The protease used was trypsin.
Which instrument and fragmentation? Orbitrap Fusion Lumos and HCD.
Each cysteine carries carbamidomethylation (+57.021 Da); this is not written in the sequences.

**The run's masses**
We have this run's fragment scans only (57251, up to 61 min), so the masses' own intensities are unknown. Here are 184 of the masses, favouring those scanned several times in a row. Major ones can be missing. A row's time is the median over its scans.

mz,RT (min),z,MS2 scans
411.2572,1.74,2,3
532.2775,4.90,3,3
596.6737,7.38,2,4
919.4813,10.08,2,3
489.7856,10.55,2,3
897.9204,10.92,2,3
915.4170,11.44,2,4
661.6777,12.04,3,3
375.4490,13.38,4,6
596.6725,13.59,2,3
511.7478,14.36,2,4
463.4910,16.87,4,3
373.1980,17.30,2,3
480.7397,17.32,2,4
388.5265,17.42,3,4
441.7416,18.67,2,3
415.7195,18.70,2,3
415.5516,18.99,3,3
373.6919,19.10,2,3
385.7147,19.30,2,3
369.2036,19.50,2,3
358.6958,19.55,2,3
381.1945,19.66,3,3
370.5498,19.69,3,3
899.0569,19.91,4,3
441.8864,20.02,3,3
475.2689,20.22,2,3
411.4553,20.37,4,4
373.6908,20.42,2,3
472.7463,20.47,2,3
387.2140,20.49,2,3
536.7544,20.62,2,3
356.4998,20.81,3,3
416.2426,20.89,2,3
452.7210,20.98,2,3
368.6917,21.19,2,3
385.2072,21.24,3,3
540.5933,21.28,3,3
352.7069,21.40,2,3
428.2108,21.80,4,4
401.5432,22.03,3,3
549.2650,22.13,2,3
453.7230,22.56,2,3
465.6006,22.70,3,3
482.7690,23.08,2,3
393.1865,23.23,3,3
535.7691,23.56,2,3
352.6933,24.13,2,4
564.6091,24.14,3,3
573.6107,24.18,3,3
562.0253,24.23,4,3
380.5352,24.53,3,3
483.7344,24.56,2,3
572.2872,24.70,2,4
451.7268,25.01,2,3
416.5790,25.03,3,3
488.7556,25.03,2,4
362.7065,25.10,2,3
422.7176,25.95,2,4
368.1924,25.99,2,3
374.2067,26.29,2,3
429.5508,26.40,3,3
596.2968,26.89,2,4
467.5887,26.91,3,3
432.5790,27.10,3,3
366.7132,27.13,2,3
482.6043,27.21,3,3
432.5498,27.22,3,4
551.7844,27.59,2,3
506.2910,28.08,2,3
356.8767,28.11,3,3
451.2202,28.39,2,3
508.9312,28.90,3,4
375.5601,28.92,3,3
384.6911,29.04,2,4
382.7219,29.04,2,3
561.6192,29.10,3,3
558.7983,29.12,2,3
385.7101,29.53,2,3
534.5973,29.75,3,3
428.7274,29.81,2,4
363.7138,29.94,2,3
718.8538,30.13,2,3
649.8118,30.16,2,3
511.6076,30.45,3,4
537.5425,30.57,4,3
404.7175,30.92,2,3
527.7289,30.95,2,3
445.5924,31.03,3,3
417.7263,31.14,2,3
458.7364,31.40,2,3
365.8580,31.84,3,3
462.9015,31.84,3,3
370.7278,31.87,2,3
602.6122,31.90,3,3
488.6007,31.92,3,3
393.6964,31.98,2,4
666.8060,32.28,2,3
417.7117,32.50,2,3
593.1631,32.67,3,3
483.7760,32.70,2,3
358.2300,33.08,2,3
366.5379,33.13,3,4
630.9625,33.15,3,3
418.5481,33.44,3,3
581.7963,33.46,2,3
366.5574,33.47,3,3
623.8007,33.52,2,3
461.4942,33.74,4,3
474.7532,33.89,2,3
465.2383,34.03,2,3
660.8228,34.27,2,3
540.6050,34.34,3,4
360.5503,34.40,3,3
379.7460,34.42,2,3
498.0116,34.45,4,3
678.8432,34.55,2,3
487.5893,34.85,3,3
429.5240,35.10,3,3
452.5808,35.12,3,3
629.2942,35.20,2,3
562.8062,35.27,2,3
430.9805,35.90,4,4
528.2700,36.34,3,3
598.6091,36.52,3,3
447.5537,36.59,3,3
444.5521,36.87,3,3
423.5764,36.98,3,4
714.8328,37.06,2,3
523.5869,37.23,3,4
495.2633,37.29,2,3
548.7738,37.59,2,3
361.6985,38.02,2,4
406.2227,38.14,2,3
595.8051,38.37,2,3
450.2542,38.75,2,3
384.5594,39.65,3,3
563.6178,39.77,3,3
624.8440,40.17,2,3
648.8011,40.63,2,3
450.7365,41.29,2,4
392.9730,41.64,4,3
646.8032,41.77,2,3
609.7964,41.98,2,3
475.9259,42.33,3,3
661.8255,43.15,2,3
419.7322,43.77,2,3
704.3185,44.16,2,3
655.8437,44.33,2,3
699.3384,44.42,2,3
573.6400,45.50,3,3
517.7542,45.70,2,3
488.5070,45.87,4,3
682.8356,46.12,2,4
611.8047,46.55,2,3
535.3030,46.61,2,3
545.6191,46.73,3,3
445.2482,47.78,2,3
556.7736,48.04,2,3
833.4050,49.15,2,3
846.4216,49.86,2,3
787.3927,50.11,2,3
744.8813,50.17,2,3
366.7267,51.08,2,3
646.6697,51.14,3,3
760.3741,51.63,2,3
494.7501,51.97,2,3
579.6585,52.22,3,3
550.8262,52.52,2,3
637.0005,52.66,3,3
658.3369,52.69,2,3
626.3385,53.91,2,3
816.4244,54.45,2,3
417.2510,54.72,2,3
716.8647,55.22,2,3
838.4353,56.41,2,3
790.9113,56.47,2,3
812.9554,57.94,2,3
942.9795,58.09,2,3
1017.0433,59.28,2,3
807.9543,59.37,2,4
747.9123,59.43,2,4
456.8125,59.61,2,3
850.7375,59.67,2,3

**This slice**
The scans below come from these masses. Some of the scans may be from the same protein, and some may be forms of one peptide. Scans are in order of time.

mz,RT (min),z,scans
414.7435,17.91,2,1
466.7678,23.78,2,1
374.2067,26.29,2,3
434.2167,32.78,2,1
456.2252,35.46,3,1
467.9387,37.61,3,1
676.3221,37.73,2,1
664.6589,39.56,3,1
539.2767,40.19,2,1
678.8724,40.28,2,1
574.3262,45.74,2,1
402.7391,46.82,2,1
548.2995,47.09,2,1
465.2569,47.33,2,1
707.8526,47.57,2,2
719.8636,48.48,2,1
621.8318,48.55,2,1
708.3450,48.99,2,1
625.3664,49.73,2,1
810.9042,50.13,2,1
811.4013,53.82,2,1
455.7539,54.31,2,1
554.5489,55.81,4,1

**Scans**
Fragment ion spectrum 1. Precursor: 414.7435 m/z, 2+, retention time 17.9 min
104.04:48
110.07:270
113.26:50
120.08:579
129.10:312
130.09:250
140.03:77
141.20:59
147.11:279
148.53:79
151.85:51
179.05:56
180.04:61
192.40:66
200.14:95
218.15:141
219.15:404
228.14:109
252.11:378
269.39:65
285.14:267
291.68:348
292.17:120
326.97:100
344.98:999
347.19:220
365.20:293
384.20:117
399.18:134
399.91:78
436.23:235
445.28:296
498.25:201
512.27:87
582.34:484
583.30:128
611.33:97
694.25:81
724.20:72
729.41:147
Explained peaks:
147.11: y1+
218.15: y2+
445.28: y4+
582.34: y5+
291.68: y5++
729.41: y6+
365.20: y6++
384.20: b3+
498.25: b4+
611.33: b5+
129.10: y1-H2O+
130.09: y1-NH3+
200.14: y2-H2O+
219.15: a2+
228.14: internal NL
252.11: internal HN
285.14: internal FH
399.18: internal FHN
436.23: internal HNLA
110.07: H immonium
120.08: F immonium
Plausible peptides:
  VFHNLAK, probability 99%

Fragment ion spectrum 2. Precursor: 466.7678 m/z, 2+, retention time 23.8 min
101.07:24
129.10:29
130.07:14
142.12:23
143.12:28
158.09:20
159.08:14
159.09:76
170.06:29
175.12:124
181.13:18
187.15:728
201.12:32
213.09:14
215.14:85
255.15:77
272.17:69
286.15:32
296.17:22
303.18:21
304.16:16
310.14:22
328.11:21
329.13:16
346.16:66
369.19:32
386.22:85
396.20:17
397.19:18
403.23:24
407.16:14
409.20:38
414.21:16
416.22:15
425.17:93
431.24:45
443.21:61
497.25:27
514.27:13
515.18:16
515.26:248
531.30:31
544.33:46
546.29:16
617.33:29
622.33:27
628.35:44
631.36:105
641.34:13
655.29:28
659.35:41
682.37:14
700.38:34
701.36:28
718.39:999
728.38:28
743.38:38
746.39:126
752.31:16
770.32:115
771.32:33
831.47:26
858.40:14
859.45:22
Explained peaks:
175.12: y1+
303.18: y2+
431.24: y3+
544.33: y4+
631.36: y5+
718.39: y6+
831.47: y7+
215.14: b2+
158.09: y1-NH3+
286.15: y2-NH3+
414.21: y3-NH3+
700.38: y6-H2O+
701.36: y6-NH3+
187.15: a2+
201.12: internal IS
416.22: internal SSLQ
101.07: Q immonium
Plausible peptides:
  TISSLQQR, probability 99%
Likely interfering peptide: KGCPPDDIENPR, 3+, precursor 466.56. Ions: y2+ 272.17, b3+ 346.16, y3+ 386.22, b4+ 443.21, y4+ 515.26, b7+ 770.32, y7+ 858.40

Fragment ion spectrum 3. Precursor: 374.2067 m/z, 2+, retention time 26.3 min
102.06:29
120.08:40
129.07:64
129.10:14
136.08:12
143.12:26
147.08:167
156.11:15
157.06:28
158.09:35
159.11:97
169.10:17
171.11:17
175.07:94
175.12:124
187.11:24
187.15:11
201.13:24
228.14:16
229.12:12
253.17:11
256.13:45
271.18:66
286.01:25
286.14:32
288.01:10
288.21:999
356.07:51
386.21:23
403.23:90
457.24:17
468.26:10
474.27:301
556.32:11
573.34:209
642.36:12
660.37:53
Explained peaks:
175.12: y1+
288.21: y2+
403.23: y3+
474.27: y4+
573.34: y5+
660.37: y6+
175.07: b2+
158.09: y1-NH3+
271.18: y2-NH3+
386.21: y3-NH3+
457.24: y4-NH3+
556.32: y5-NH3+
642.36: y6-H2O+
157.06: b2-H2O+
256.13: b3-H2O+
147.08: a2+
143.12: internal VA-CO
159.11: internal SV-CO
169.10: internal SV-H2O
171.11: internal VA
187.11: internal SV
201.13: internal DL-CO
229.12: internal DL
286.14: internal VAD
Plausible peptides:
  SSVADLR, probability 99%

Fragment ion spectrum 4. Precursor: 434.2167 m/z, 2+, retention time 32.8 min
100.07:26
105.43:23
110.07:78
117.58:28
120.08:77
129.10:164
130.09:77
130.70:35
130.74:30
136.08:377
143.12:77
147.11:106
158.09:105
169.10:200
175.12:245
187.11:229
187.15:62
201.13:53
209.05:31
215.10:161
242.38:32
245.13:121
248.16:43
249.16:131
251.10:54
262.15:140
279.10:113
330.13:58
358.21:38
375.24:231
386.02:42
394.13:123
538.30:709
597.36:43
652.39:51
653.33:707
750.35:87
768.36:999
Explained peaks:
175.12: y1+
262.15: y2+
375.24: y3+
538.30: y4+
653.33: y5+
768.36: y6+
215.10: b2+
330.13: b3+
158.09: y1-NH3+
245.13: y2-NH3+
358.21: y3-NH3+
750.35: y6-H2O+
187.11: a2+
201.13: internal IS
251.10: internal DY-CO
279.10: internal DY
394.13: internal DDY
136.08: Y immonium
Plausible peptides:
  VDDYISR, probability 99%

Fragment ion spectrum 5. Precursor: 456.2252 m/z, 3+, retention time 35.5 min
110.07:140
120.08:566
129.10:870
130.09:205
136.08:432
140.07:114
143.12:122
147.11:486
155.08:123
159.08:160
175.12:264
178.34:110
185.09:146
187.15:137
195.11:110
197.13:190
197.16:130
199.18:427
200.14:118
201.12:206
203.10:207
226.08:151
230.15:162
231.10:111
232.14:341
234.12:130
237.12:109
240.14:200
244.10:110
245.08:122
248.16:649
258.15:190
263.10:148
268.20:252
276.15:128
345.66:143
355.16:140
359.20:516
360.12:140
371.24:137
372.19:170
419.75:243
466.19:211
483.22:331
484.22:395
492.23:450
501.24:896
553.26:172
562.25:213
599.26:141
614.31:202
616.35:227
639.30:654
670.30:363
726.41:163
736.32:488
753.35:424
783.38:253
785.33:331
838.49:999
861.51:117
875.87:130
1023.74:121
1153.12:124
Explained peaks:
147.11: y1+
248.16: y2+
492.23: y4+
639.30: y5+
753.35: y6+
258.15: b2+
372.19: b3+
501.24: b4+
614.31: b5+
129.10: y1-H2O+
130.09: y1-NH3+
359.20: y3-H2O+
736.32: y6-NH3+
240.14: b2-H2O+
355.16: b3-NH3+
483.22: b4-H2O+
230.15: a2+
120.08: F immonium
Plausible peptides:
  KENELNFDETK, probability 99%

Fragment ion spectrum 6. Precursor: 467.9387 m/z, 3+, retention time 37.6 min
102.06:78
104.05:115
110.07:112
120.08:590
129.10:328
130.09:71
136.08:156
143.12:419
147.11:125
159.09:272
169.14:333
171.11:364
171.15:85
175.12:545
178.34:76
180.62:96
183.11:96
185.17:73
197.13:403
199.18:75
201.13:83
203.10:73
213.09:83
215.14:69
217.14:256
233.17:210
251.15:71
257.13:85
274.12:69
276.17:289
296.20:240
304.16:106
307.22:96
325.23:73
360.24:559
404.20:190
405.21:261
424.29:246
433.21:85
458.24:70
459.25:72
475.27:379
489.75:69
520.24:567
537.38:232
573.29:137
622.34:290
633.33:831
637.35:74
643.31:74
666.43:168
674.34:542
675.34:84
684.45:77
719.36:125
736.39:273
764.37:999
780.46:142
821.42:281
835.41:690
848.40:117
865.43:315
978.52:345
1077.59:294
Explained peaks:
175.12: y1+
360.24: y3+
180.62: y3++
475.27: y4+
622.34: y5+
736.39: y6+
865.43: y7+
433.21: y7++
978.52: y8+
489.75: y8++
1077.59: y9+
637.35: y11++
325.23: b3+
424.29: b4+
537.38: b5+
666.43: b6+
780.46: b7+
458.24: y4-NH3+
719.36: y6-NH3+
848.40: y7-NH3+
307.22: b3-H2O+
296.20: internal PVV
102.06: E immonium
120.08: F immonium
Plausible peptides:
  KPVVLENFN(+0.98)GKR, probability 99%

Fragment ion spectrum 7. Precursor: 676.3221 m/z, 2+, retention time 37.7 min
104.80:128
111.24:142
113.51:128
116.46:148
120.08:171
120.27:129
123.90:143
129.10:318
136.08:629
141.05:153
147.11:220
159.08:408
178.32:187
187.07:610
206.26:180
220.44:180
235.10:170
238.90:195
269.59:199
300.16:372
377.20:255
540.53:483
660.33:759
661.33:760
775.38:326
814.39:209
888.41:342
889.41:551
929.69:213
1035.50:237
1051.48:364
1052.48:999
Explained peaks:
147.11: y1+
377.20: y3+
660.33: y6+
888.41: y8+
1051.48: y9+
187.07: b2+
300.16: b3+
129.10: y1-H2O+
159.08: a2+
136.08: Y immonium
661.33: y6+ isotope
889.41: y8+ isotope
1052.48: y9+ isotope
Plausible peptides:
  DAIYNNPDATEK via the M+1 peak, probability 99%

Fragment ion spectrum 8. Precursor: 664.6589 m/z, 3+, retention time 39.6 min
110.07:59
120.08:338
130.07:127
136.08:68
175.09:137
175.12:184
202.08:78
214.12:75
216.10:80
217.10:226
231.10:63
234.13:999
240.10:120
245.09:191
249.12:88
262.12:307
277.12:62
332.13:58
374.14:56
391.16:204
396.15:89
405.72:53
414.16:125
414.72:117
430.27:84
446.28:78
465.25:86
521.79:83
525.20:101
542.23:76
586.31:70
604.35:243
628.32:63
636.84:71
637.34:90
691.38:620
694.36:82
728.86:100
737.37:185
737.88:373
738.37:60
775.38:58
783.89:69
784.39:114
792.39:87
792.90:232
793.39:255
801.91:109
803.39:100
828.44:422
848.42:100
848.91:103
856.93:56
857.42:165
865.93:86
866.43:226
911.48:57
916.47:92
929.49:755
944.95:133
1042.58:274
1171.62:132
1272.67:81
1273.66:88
Explained peaks:
175.12: y1+
446.28: y4+
604.35: y6+
691.38: y7+
828.44: y8+
414.72: y8++
929.49: y9+
465.25: y9++
1042.58: y10+
521.79: y10++
1171.62: y11+
586.31: y11++
1272.67: y12+
636.84: y12++
737.37: y14++
865.93: y16++
262.12: b2+
391.16: b3+
405.72: y8-H2O++
911.48: y9-H2O+
628.32: y12-NH3++
728.86: y14-NH3++
792.39: y15-H2O++
792.90: y15-NH3++
856.93: y16-H2O++
857.42: y16-NH3++
245.09: b2-NH3+
374.14: b3-NH3+
234.13: a2+
202.08: internal SN
216.10: internal QS
231.10: internal TE
249.12: internal FE-CO
277.12: internal FE
110.07: H immonium
120.08: F immonium
637.34: y12++ isotope
Plausible peptides:
  NFEQSNTEITHSGTATVR, probability 99%

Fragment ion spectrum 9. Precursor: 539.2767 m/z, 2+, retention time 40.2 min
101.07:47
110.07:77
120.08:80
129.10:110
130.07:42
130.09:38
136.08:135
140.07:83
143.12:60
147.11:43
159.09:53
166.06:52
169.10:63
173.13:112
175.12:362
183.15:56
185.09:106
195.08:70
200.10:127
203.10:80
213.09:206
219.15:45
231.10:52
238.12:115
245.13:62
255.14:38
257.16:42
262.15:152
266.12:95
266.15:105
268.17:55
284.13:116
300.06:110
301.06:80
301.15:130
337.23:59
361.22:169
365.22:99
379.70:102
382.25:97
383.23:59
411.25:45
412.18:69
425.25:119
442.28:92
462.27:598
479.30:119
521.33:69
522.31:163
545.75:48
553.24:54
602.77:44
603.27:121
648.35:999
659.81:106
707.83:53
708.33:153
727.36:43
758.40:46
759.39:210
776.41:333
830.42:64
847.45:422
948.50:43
Explained peaks:
175.12: y1+
262.15: y2+
361.22: y3+
462.27: y4+
648.35: y5+
776.41: y6+
847.45: y7+
948.50: y8+
231.10: b2+
245.13: y2-NH3+
758.40: y6-H2O+
759.39: y6-NH3+
379.70: y6-H2O++
830.42: y7-NH3+
213.09: b2-H2O+
284.13: b3-H2O+
412.18: b4-H2O+
203.10: a2+
200.10: internal AQ
301.15: internal TAQ
101.07: Q immonium
159.09: W immonium
Plausible peptides:
  ETAQWTVSR, probability 99%

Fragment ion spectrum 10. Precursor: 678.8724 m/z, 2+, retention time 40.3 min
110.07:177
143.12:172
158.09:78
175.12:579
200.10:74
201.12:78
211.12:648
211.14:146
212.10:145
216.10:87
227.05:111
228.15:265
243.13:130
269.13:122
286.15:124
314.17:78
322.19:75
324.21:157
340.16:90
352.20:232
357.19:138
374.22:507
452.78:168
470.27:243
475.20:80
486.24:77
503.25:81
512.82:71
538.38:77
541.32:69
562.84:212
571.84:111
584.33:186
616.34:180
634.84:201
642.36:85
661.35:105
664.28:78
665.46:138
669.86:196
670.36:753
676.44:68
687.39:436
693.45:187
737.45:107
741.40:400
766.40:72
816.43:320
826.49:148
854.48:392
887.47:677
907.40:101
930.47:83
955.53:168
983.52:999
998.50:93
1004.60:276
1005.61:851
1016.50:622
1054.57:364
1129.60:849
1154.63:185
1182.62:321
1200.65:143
Explained peaks:
175.12: y1+
374.22: y3+
616.34: y5+
687.39: y6+
816.43: y7+
887.47: y8+
1016.50: y9+
1129.60: y10+
228.15: b2+
470.27: b4+
541.32: b5+
670.36: b6+
741.40: b7+
854.48: b8+
983.52: b9+
1054.57: b10+
1182.62: b11+
158.09: y1-NH3+
286.15: y2-NH3+
357.19: y3-NH3+
486.24: y4-NH3+
998.50: y9-H2O+
634.84: y11-NH3++
211.12: b2-NH3+
324.21: b3-NH3+
642.36: a6+
955.53: a9+
1154.63: a11+
669.86: precursor-H2O++
200.10: internal AQ
243.13: internal LE
314.17: internal LEA
Plausible peptides:
  ARLEAEALEAQR, probability 99%

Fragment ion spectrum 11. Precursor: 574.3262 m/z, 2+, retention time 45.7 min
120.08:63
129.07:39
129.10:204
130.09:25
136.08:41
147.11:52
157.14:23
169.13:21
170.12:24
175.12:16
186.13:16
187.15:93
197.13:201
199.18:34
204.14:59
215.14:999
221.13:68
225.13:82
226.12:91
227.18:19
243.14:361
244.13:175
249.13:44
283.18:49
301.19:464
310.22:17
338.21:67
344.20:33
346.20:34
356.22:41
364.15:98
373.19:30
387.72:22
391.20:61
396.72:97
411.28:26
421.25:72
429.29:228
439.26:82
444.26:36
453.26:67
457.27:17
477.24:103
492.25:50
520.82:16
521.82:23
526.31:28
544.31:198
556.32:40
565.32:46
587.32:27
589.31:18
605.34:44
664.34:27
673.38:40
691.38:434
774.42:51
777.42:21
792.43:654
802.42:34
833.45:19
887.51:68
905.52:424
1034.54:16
Explained peaks:
147.11: y1+
204.14: y2+
301.19: y3+
429.29: y4+
544.31: y5+
691.38: y6+
346.20: y6++
792.43: y7+
396.72: y7++
905.52: y8+
453.26: y8++
243.14: b2+
356.22: b3+
457.27: b4+
129.10: y1-H2O+
130.09: y1-NH3+
186.13: y2-H2O+
283.18: y3-H2O+
411.28: y4-H2O+
526.31: y5-H2O+
673.38: y6-H2O+
774.42: y7-H2O+
387.72: y7-H2O++
887.51: y8-H2O+
444.26: y8-H2O++
225.13: b2-H2O+
338.21: b3-H2O+
439.26: b4-H2O+
215.14: a2+
565.32: precursor-H2O++
199.18: internal IL-CO
221.13: internal TF-CO
227.18: internal IL
244.13: internal DK
249.13: internal TF
364.15: internal TFD
391.20: internal FDK
477.24: internal LTFD
492.25: internal TFDK
120.08: F immonium
Plausible peptides:
  EILTFDKPGK, probability 99%

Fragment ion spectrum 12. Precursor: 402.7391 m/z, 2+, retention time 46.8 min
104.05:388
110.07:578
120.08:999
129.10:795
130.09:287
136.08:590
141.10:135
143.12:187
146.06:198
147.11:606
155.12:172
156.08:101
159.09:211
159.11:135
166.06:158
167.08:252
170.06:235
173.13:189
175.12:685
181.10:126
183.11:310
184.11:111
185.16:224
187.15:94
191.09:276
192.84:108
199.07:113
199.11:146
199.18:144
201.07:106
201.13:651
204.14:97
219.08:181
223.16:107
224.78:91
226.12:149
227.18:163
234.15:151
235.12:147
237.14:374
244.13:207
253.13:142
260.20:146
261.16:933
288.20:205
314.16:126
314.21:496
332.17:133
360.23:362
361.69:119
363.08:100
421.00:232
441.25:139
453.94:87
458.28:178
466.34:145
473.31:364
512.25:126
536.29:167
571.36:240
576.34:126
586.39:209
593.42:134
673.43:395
Explained peaks:
147.11: y1+
261.16: y2+
360.23: y3+
473.31: y4+
586.39: y5+
673.43: y6+
219.08: b2+
332.17: b3+
129.10: y1-H2O+
130.09: y1-NH3+
244.13: y2-NH3+
201.07: b2-H2O+
314.16: b3-H2O+
191.09: a2+
314.21: internal SLL
104.05: M immonium
Plausible peptides:
  MSLLVNK, probability 99%

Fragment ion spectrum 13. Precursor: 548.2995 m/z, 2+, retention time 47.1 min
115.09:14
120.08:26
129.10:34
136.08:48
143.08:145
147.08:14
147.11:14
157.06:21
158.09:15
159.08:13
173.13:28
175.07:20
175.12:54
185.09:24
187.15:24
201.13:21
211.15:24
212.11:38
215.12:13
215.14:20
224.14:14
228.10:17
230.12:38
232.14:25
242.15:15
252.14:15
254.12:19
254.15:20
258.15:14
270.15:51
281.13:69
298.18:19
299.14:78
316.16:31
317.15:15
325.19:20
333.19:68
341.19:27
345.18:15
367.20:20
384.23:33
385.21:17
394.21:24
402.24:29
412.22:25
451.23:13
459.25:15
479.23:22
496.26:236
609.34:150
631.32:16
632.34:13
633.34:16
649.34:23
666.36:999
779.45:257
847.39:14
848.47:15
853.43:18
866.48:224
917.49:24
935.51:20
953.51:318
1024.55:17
Explained peaks:
175.12: y1+
232.14: y2+
333.19: y3+
496.26: y4+
609.34: y5+
666.36: y6+
779.45: y7+
866.48: y8+
953.51: y9+
1024.55: y10+
143.08: b2+
230.12: b3+
317.15: b4+
158.09: y1-NH3+
215.12: y2-NH3+
316.16: y3-NH3+
479.23: y4-NH3+
649.34: y6-NH3+
848.47: y8-H2O+
935.51: y9-H2O+
212.11: b3-H2O+
299.14: b4-H2O+
412.22: b5-H2O+
115.09: a2+
147.08: internal SS-CO
157.06: internal SS-H2O
159.08: internal AS
173.13: internal SL-CO
175.07: internal SS
201.13: internal SL
258.15: internal SLG
345.18: internal SSLG
136.08: Y immonium
Plausible peptides:
  AASSLGLYTGR, probability 99%

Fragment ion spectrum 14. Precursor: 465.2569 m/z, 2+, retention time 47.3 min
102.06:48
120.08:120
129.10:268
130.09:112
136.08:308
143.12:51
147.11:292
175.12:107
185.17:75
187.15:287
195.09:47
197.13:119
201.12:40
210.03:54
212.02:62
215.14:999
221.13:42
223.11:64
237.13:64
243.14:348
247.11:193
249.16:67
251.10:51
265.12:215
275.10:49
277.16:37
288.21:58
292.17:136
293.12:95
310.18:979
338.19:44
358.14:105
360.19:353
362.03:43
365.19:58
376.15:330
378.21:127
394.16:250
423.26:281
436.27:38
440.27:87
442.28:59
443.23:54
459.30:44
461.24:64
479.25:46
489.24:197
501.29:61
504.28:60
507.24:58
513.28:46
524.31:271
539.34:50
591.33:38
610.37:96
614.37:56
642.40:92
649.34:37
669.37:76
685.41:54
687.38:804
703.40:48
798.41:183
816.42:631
Explained peaks:
147.11: y1+
310.18: y2+
423.26: y3+
524.31: y4+
687.38: y5+
816.42: y6+
243.14: b2+
129.10: y1-H2O+
130.09: y1-NH3+
292.17: y2-H2O+
669.37: y5-H2O+
798.41: y6-H2O+
489.24: b4-H2O+
215.14: a2+
378.21: a3+
237.13: internal YT-CO
247.11: internal YT-H2O
249.16: internal IY-CO
265.12: internal YT
275.10: internal EY-H2O
277.16: internal IY
293.12: internal EY
376.15: internal EYT-H2O
394.16: internal EYT
102.06: E immonium
136.08: Y immonium
Plausible peptides:
  IEYTIYK, probability 99%
Likely interfering peptide: KVLCLAVAVGHVK, 3+, precursor 465.29. Ions: b4+ 501.29, y5+ 539.34, y6+ 610.37, b5+ 614.37, b6+ 685.41

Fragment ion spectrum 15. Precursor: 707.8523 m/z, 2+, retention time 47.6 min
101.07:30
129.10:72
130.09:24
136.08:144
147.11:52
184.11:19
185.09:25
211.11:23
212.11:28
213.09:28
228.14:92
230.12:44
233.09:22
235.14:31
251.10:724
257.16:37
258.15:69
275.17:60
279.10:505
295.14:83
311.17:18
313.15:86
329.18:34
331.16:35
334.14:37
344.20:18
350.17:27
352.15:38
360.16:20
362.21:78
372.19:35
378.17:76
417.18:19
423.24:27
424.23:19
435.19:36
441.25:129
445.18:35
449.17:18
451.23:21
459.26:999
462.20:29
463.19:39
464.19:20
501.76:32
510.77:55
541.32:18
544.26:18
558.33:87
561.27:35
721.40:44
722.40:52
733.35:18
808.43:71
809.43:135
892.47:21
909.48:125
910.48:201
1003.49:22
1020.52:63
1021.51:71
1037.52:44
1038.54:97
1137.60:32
Explained peaks:
147.11: y1+
275.17: y2+
362.21: y3+
459.26: y4+
558.33: y5+
721.40: y6+
808.43: y7+
909.48: y8+
1037.52: y9+
279.10: b2+
378.17: b3+
129.10: y1-H2O+
130.09: y1-NH3+
257.16: y2-H2O+
258.15: y2-NH3+
344.20: y3-H2O+
441.25: y4-H2O+
1020.52: y9-NH3+
360.16: b3-H2O+
251.10: a2+
350.17: a3+
185.09: internal PS
212.11: internal QT-H2O
228.14: internal VQ
230.12: internal QT
295.14: internal PSQ-H2O
311.17: internal VQT-H2O
313.15: internal PSQ
329.18: internal VQT
334.14: internal TSY-H2O
352.15: internal TSY
101.07: Q immonium
136.08: Y immonium
Plausible peptides:
  DYVQTSYVPSQK, probability 99%

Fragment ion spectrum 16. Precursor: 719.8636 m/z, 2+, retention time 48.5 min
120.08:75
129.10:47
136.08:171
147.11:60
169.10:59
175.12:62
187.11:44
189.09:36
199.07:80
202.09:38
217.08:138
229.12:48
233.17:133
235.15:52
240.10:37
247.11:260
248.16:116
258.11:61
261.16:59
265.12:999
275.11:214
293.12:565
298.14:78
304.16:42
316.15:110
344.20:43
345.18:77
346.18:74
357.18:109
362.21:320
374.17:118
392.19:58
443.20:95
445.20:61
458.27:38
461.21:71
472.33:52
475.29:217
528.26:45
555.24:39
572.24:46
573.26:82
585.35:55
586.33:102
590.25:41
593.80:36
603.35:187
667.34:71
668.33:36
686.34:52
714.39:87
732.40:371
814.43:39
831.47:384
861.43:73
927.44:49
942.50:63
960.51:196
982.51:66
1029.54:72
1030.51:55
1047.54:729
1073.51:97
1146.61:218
Explained peaks:
147.11: y1+
248.16: y2+
362.21: y3+
475.29: y4+
603.35: y5+
732.40: y6+
831.47: y7+
960.51: y8+
1047.54: y9+
1146.61: y10+
293.12: b2+
392.19: b3+
129.10: y1-H2O+
344.20: y3-H2O+
345.18: y3-NH3+
458.27: y4-NH3+
586.33: y5-NH3+
714.39: y6-H2O+
942.50: y8-H2O+
1029.54: y9-H2O+
1030.51: y9-NH3+
275.11: b2-H2O+
374.17: b3-H2O+
461.21: b4-H2O+
590.25: b5-H2O+
265.12: a2+
169.10: internal VS-H2O
187.11: internal VS
189.09: internal SE-CO
199.07: internal SE-H2O
217.08: internal SE
229.12: internal EV
240.10: internal EQ-H2O
258.11: internal EQ
298.14: internal VSE-H2O
316.15: internal VSE
357.18: internal VEQ
445.20: internal SEVE
136.08: Y immonium
Plausible peptides:
  EYVSEVEQINTK, probability 99%

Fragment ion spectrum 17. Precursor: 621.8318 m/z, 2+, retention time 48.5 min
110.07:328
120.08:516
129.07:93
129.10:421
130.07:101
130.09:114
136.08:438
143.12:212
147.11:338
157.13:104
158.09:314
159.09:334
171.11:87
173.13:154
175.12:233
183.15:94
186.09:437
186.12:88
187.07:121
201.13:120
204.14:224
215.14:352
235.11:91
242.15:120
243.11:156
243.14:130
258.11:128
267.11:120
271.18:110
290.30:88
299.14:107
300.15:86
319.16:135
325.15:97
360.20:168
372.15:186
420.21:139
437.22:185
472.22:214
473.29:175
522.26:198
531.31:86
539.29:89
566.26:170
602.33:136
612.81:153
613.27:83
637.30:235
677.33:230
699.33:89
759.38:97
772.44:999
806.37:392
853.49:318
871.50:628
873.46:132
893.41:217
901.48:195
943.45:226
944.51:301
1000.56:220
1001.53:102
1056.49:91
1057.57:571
Explained peaks:
175.12: y1+
360.20: y3+
473.29: y4+
602.33: y5+
772.44: y7+
871.50: y8+
1000.56: y9+
1057.57: y10+
186.09: b2+
243.11: b3+
372.15: b4+
853.49: y8-H2O+
158.09: a2+
258.11: internal AGE
Plausible peptides:
  NAGEVGIEIGQR, probability 99%

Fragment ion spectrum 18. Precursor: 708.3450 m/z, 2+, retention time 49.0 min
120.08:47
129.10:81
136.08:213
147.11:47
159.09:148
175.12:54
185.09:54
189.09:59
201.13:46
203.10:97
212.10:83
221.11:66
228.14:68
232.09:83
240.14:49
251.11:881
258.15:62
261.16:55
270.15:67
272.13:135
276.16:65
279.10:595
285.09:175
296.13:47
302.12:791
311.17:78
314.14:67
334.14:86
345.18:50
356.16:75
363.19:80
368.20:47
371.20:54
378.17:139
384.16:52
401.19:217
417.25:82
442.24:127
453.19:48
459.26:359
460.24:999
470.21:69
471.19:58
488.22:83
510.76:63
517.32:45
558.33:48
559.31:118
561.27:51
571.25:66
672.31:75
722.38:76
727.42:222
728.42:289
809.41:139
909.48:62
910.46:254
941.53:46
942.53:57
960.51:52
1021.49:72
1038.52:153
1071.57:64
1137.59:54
Relative to scan 15, this peptide measures about 0.99 Da heavier. Recurring here: that scan's b2+, b3+ and y1+. Moved by the same mass: scan 15's y2+ to 276.16, y3+ to 363.19, y4+ to 460.24, y5+ to 559.31, y6+ to 722.38.
Explained peaks:
147.11: y1+
276.16: y2+
363.19: y3+
460.24: y4+
559.31: y5+
722.38: y6+
809.41: y7+
910.46: y8+
1038.52: y9+
1137.59: y10+
279.10: b2+
378.17: b3+
129.10: y1-H2O+
258.15: y2-H2O+
345.18: y3-H2O+
442.24: y4-H2O+
1021.49: y9-NH3+
510.76: y9-H2O++
488.22: b4-H2O+
251.11: a2+
185.09: internal PS
189.09: internal TS
228.14: internal VQ
296.13: internal PSQ(+0.98)-H2O
314.14: internal PSQ(+0.98)
136.08: Y immonium
Plausible peptides:
  DYVQTSYVPSQ(+0.98)K, probability 99%

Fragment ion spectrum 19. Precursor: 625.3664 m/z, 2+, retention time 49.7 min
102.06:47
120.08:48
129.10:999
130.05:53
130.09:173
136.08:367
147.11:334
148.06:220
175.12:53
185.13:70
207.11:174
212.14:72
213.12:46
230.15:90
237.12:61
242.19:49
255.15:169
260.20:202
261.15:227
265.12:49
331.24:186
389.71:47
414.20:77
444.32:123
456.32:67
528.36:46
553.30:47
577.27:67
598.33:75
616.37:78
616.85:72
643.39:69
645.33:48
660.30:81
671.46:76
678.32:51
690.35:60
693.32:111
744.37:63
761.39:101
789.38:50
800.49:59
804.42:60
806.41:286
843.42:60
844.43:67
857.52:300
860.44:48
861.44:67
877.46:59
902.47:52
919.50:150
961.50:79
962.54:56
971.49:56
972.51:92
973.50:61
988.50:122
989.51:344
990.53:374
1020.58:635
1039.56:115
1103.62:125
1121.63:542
Explained peaks:
147.11: y1+
260.20: y2+
331.24: y3+
444.32: y4+
671.46: y6+
800.49: y7+
857.52: y8+
1020.58: y9+
1121.63: y10+
230.15: b2+
693.32: b6+
806.41: b7+
919.50: b8+
990.53: b9+
1103.62: b10+
129.10: y1-H2O+
130.09: y1-NH3+
242.19: y2-H2O+
212.14: b2-H2O+
213.12: b2-NH3+
789.38: b7-NH3+
902.47: b8-NH3+
972.51: b9-H2O+
973.50: b9-NH3+
962.54: a9+
616.37: precursor-H2O++
616.85: precursor-NH3++
185.13: internal LA
237.12: internal TY-CO
265.12: internal TY
414.20: internal GENL
102.06: E immonium
136.08: Y immonium
Plausible peptides:
  KTYGENLLAIK, probability 99%

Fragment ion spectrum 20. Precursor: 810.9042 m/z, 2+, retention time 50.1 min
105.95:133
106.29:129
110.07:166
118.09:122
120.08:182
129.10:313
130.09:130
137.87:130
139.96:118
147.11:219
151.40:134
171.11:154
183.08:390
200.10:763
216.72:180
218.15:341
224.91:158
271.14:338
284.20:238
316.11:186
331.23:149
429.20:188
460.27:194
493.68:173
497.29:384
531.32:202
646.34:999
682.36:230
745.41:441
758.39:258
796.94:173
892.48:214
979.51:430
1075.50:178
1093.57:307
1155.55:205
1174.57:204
Explained peaks:
147.11: y1+
218.15: y2+
331.23: y3+
460.27: y4+
531.32: y5+
646.34: y6+
745.41: y7+
892.48: y8+
979.51: y9+
1093.57: y10+
200.10: b2+
271.14: b3+
129.10: y1-H2O+
130.09: y1-NH3+
183.08: b2-NH3+
316.11: internal DAE
120.08: F immonium
Plausible peptides:
  AQAEQNSFVDAELAK, probability 99%

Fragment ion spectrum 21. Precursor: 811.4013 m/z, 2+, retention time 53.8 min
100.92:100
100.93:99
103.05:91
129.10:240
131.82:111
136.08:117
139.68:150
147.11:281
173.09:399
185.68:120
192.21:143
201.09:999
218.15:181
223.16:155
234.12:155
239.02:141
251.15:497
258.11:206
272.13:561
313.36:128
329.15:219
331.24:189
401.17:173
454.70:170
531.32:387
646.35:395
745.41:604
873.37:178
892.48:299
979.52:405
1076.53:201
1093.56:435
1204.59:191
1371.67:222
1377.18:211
Against scan 20, the neutral mass is about 0.99 Da heavier. The peaks in common include that scan's y2+, y3+, y5+, y6+, y7+, y8+, y9+ and y10+.
Explained peaks:
147.11: y1+
218.15: y2+
331.24: y3+
531.32: y5+
646.35: y6+
745.41: y7+
892.48: y8+
979.52: y9+
1093.56: y10+
201.09: b2+
272.13: b3+
401.17: b4+
129.10: y1-H2O+
1076.53: y10-NH3+
1204.59: y11-NH3+
173.09: a2+
258.11: internal EQ
329.15: internal AEQ
Plausible peptides:
  AQ(+0.98)AEQNSFVDAELAK, probability 98%

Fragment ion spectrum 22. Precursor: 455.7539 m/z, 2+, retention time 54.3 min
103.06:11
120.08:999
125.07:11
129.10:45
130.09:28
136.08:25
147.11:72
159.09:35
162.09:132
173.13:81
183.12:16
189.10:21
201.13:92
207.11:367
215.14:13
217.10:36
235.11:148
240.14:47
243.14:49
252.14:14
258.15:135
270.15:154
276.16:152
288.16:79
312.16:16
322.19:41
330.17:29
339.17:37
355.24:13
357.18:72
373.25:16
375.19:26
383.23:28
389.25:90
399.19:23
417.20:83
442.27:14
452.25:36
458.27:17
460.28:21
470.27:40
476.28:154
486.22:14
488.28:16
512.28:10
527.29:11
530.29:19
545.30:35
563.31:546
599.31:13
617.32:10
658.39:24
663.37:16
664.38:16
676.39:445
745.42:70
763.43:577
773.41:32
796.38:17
Explained peaks:
147.11: y1+
276.16: y2+
389.25: y3+
476.28: y4+
563.31: y5+
676.39: y6+
763.43: y7+
235.11: b2+
129.10: y1-H2O+
130.09: y1-NH3+
258.15: y2-H2O+
458.27: y4-H2O+
545.30: y5-H2O+
658.39: y6-H2O+
745.42: y7-H2O+
217.10: b2-H2O+
207.11: a2+
173.13: internal SI-CO
183.12: internal SI-H2O
201.13: internal SI
215.14: internal LE-CO
243.14: internal LE
270.15: internal SIS-H2O
288.16: internal SIS
375.19: internal SISS
417.20: internal SSLE
120.08: F immonium
Plausible peptides:
  FSISSLEK, probability 99%

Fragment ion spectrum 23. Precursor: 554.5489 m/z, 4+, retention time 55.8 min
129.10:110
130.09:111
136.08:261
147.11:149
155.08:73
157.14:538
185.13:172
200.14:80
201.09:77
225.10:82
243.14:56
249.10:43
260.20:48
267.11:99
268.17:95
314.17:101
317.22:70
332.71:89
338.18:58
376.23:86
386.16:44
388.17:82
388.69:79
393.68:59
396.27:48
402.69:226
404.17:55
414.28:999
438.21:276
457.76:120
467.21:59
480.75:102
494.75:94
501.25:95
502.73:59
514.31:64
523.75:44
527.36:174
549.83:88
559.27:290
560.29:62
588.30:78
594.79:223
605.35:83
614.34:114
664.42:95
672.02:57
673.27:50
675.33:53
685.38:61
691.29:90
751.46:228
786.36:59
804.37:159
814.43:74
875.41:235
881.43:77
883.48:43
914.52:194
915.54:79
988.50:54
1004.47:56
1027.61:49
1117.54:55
Explained peaks:
147.11: y1+
260.20: y2+
317.22: y3+
414.28: y4+
527.36: y5+
664.42: y6+
332.71: y6++
751.46: y7+
376.23: y7++
914.52: y8+
457.76: y8++
1027.61: y9+
514.31: y9++
549.83: y10++
614.34: y11++
185.13: b2+
314.17: b3+
588.30: b5+
675.33: b6+
804.37: b7+
402.69: b7++
875.41: b8+
438.21: b8++
988.50: b9+
494.75: b9++
1117.54: b10+
559.27: b10++
594.79: b11++
129.10: y1-H2O+
130.09: y1-NH3+
396.27: y4-H2O+
605.35: y11-H2O++
786.36: b7-H2O+
393.68: b7-H2O++
157.14: a2+
155.08: internal PG
201.09: internal EA
225.10: internal HS
243.14: internal LE
249.10: internal EH-H2O
267.11: internal EH
268.17: internal IPG
386.16: internal EHH-H2O
388.17: internal YSH
404.17: internal EHH
501.25: internal LYSH
136.08: Y immonium
Plausible peptides:
  ALEHHSEAIEALYSHIPGLK, probability 99%

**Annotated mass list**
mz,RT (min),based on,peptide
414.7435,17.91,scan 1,VFHNLAK
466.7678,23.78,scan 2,TISSLQQR
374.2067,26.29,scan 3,SSVADLR
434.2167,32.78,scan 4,VDDYISR
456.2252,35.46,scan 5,KENELNFDETK
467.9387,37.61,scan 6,KPVVLENFN(+0.98)GKR
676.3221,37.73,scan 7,DAIYNNPDATEK via the M+1 peak
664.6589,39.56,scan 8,NFEQSNTEITHSGTATVR
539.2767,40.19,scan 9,ETAQWTVSR
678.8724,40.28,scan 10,ARLEAEALEAQR
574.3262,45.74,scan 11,EILTFDKPGK
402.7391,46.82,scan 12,MSLLVNK
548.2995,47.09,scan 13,AASSLGLYTGR
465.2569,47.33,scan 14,IEYTIYK
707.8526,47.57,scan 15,DYVQTSYVPSQK
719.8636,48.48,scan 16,EYVSEVEQINTK
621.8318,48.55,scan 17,NAGEVGIEIGQR
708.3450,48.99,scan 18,DYVQTSYVPSQ(+0.98)K
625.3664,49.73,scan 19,KTYGENLLAIK
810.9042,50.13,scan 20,AQAEQNSFVDAELAK
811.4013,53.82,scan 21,AQ(+0.98)AEQNSFVDAELAK
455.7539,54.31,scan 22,FSISSLEK
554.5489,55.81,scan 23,ALEHHSEAIEALYSHIPGLK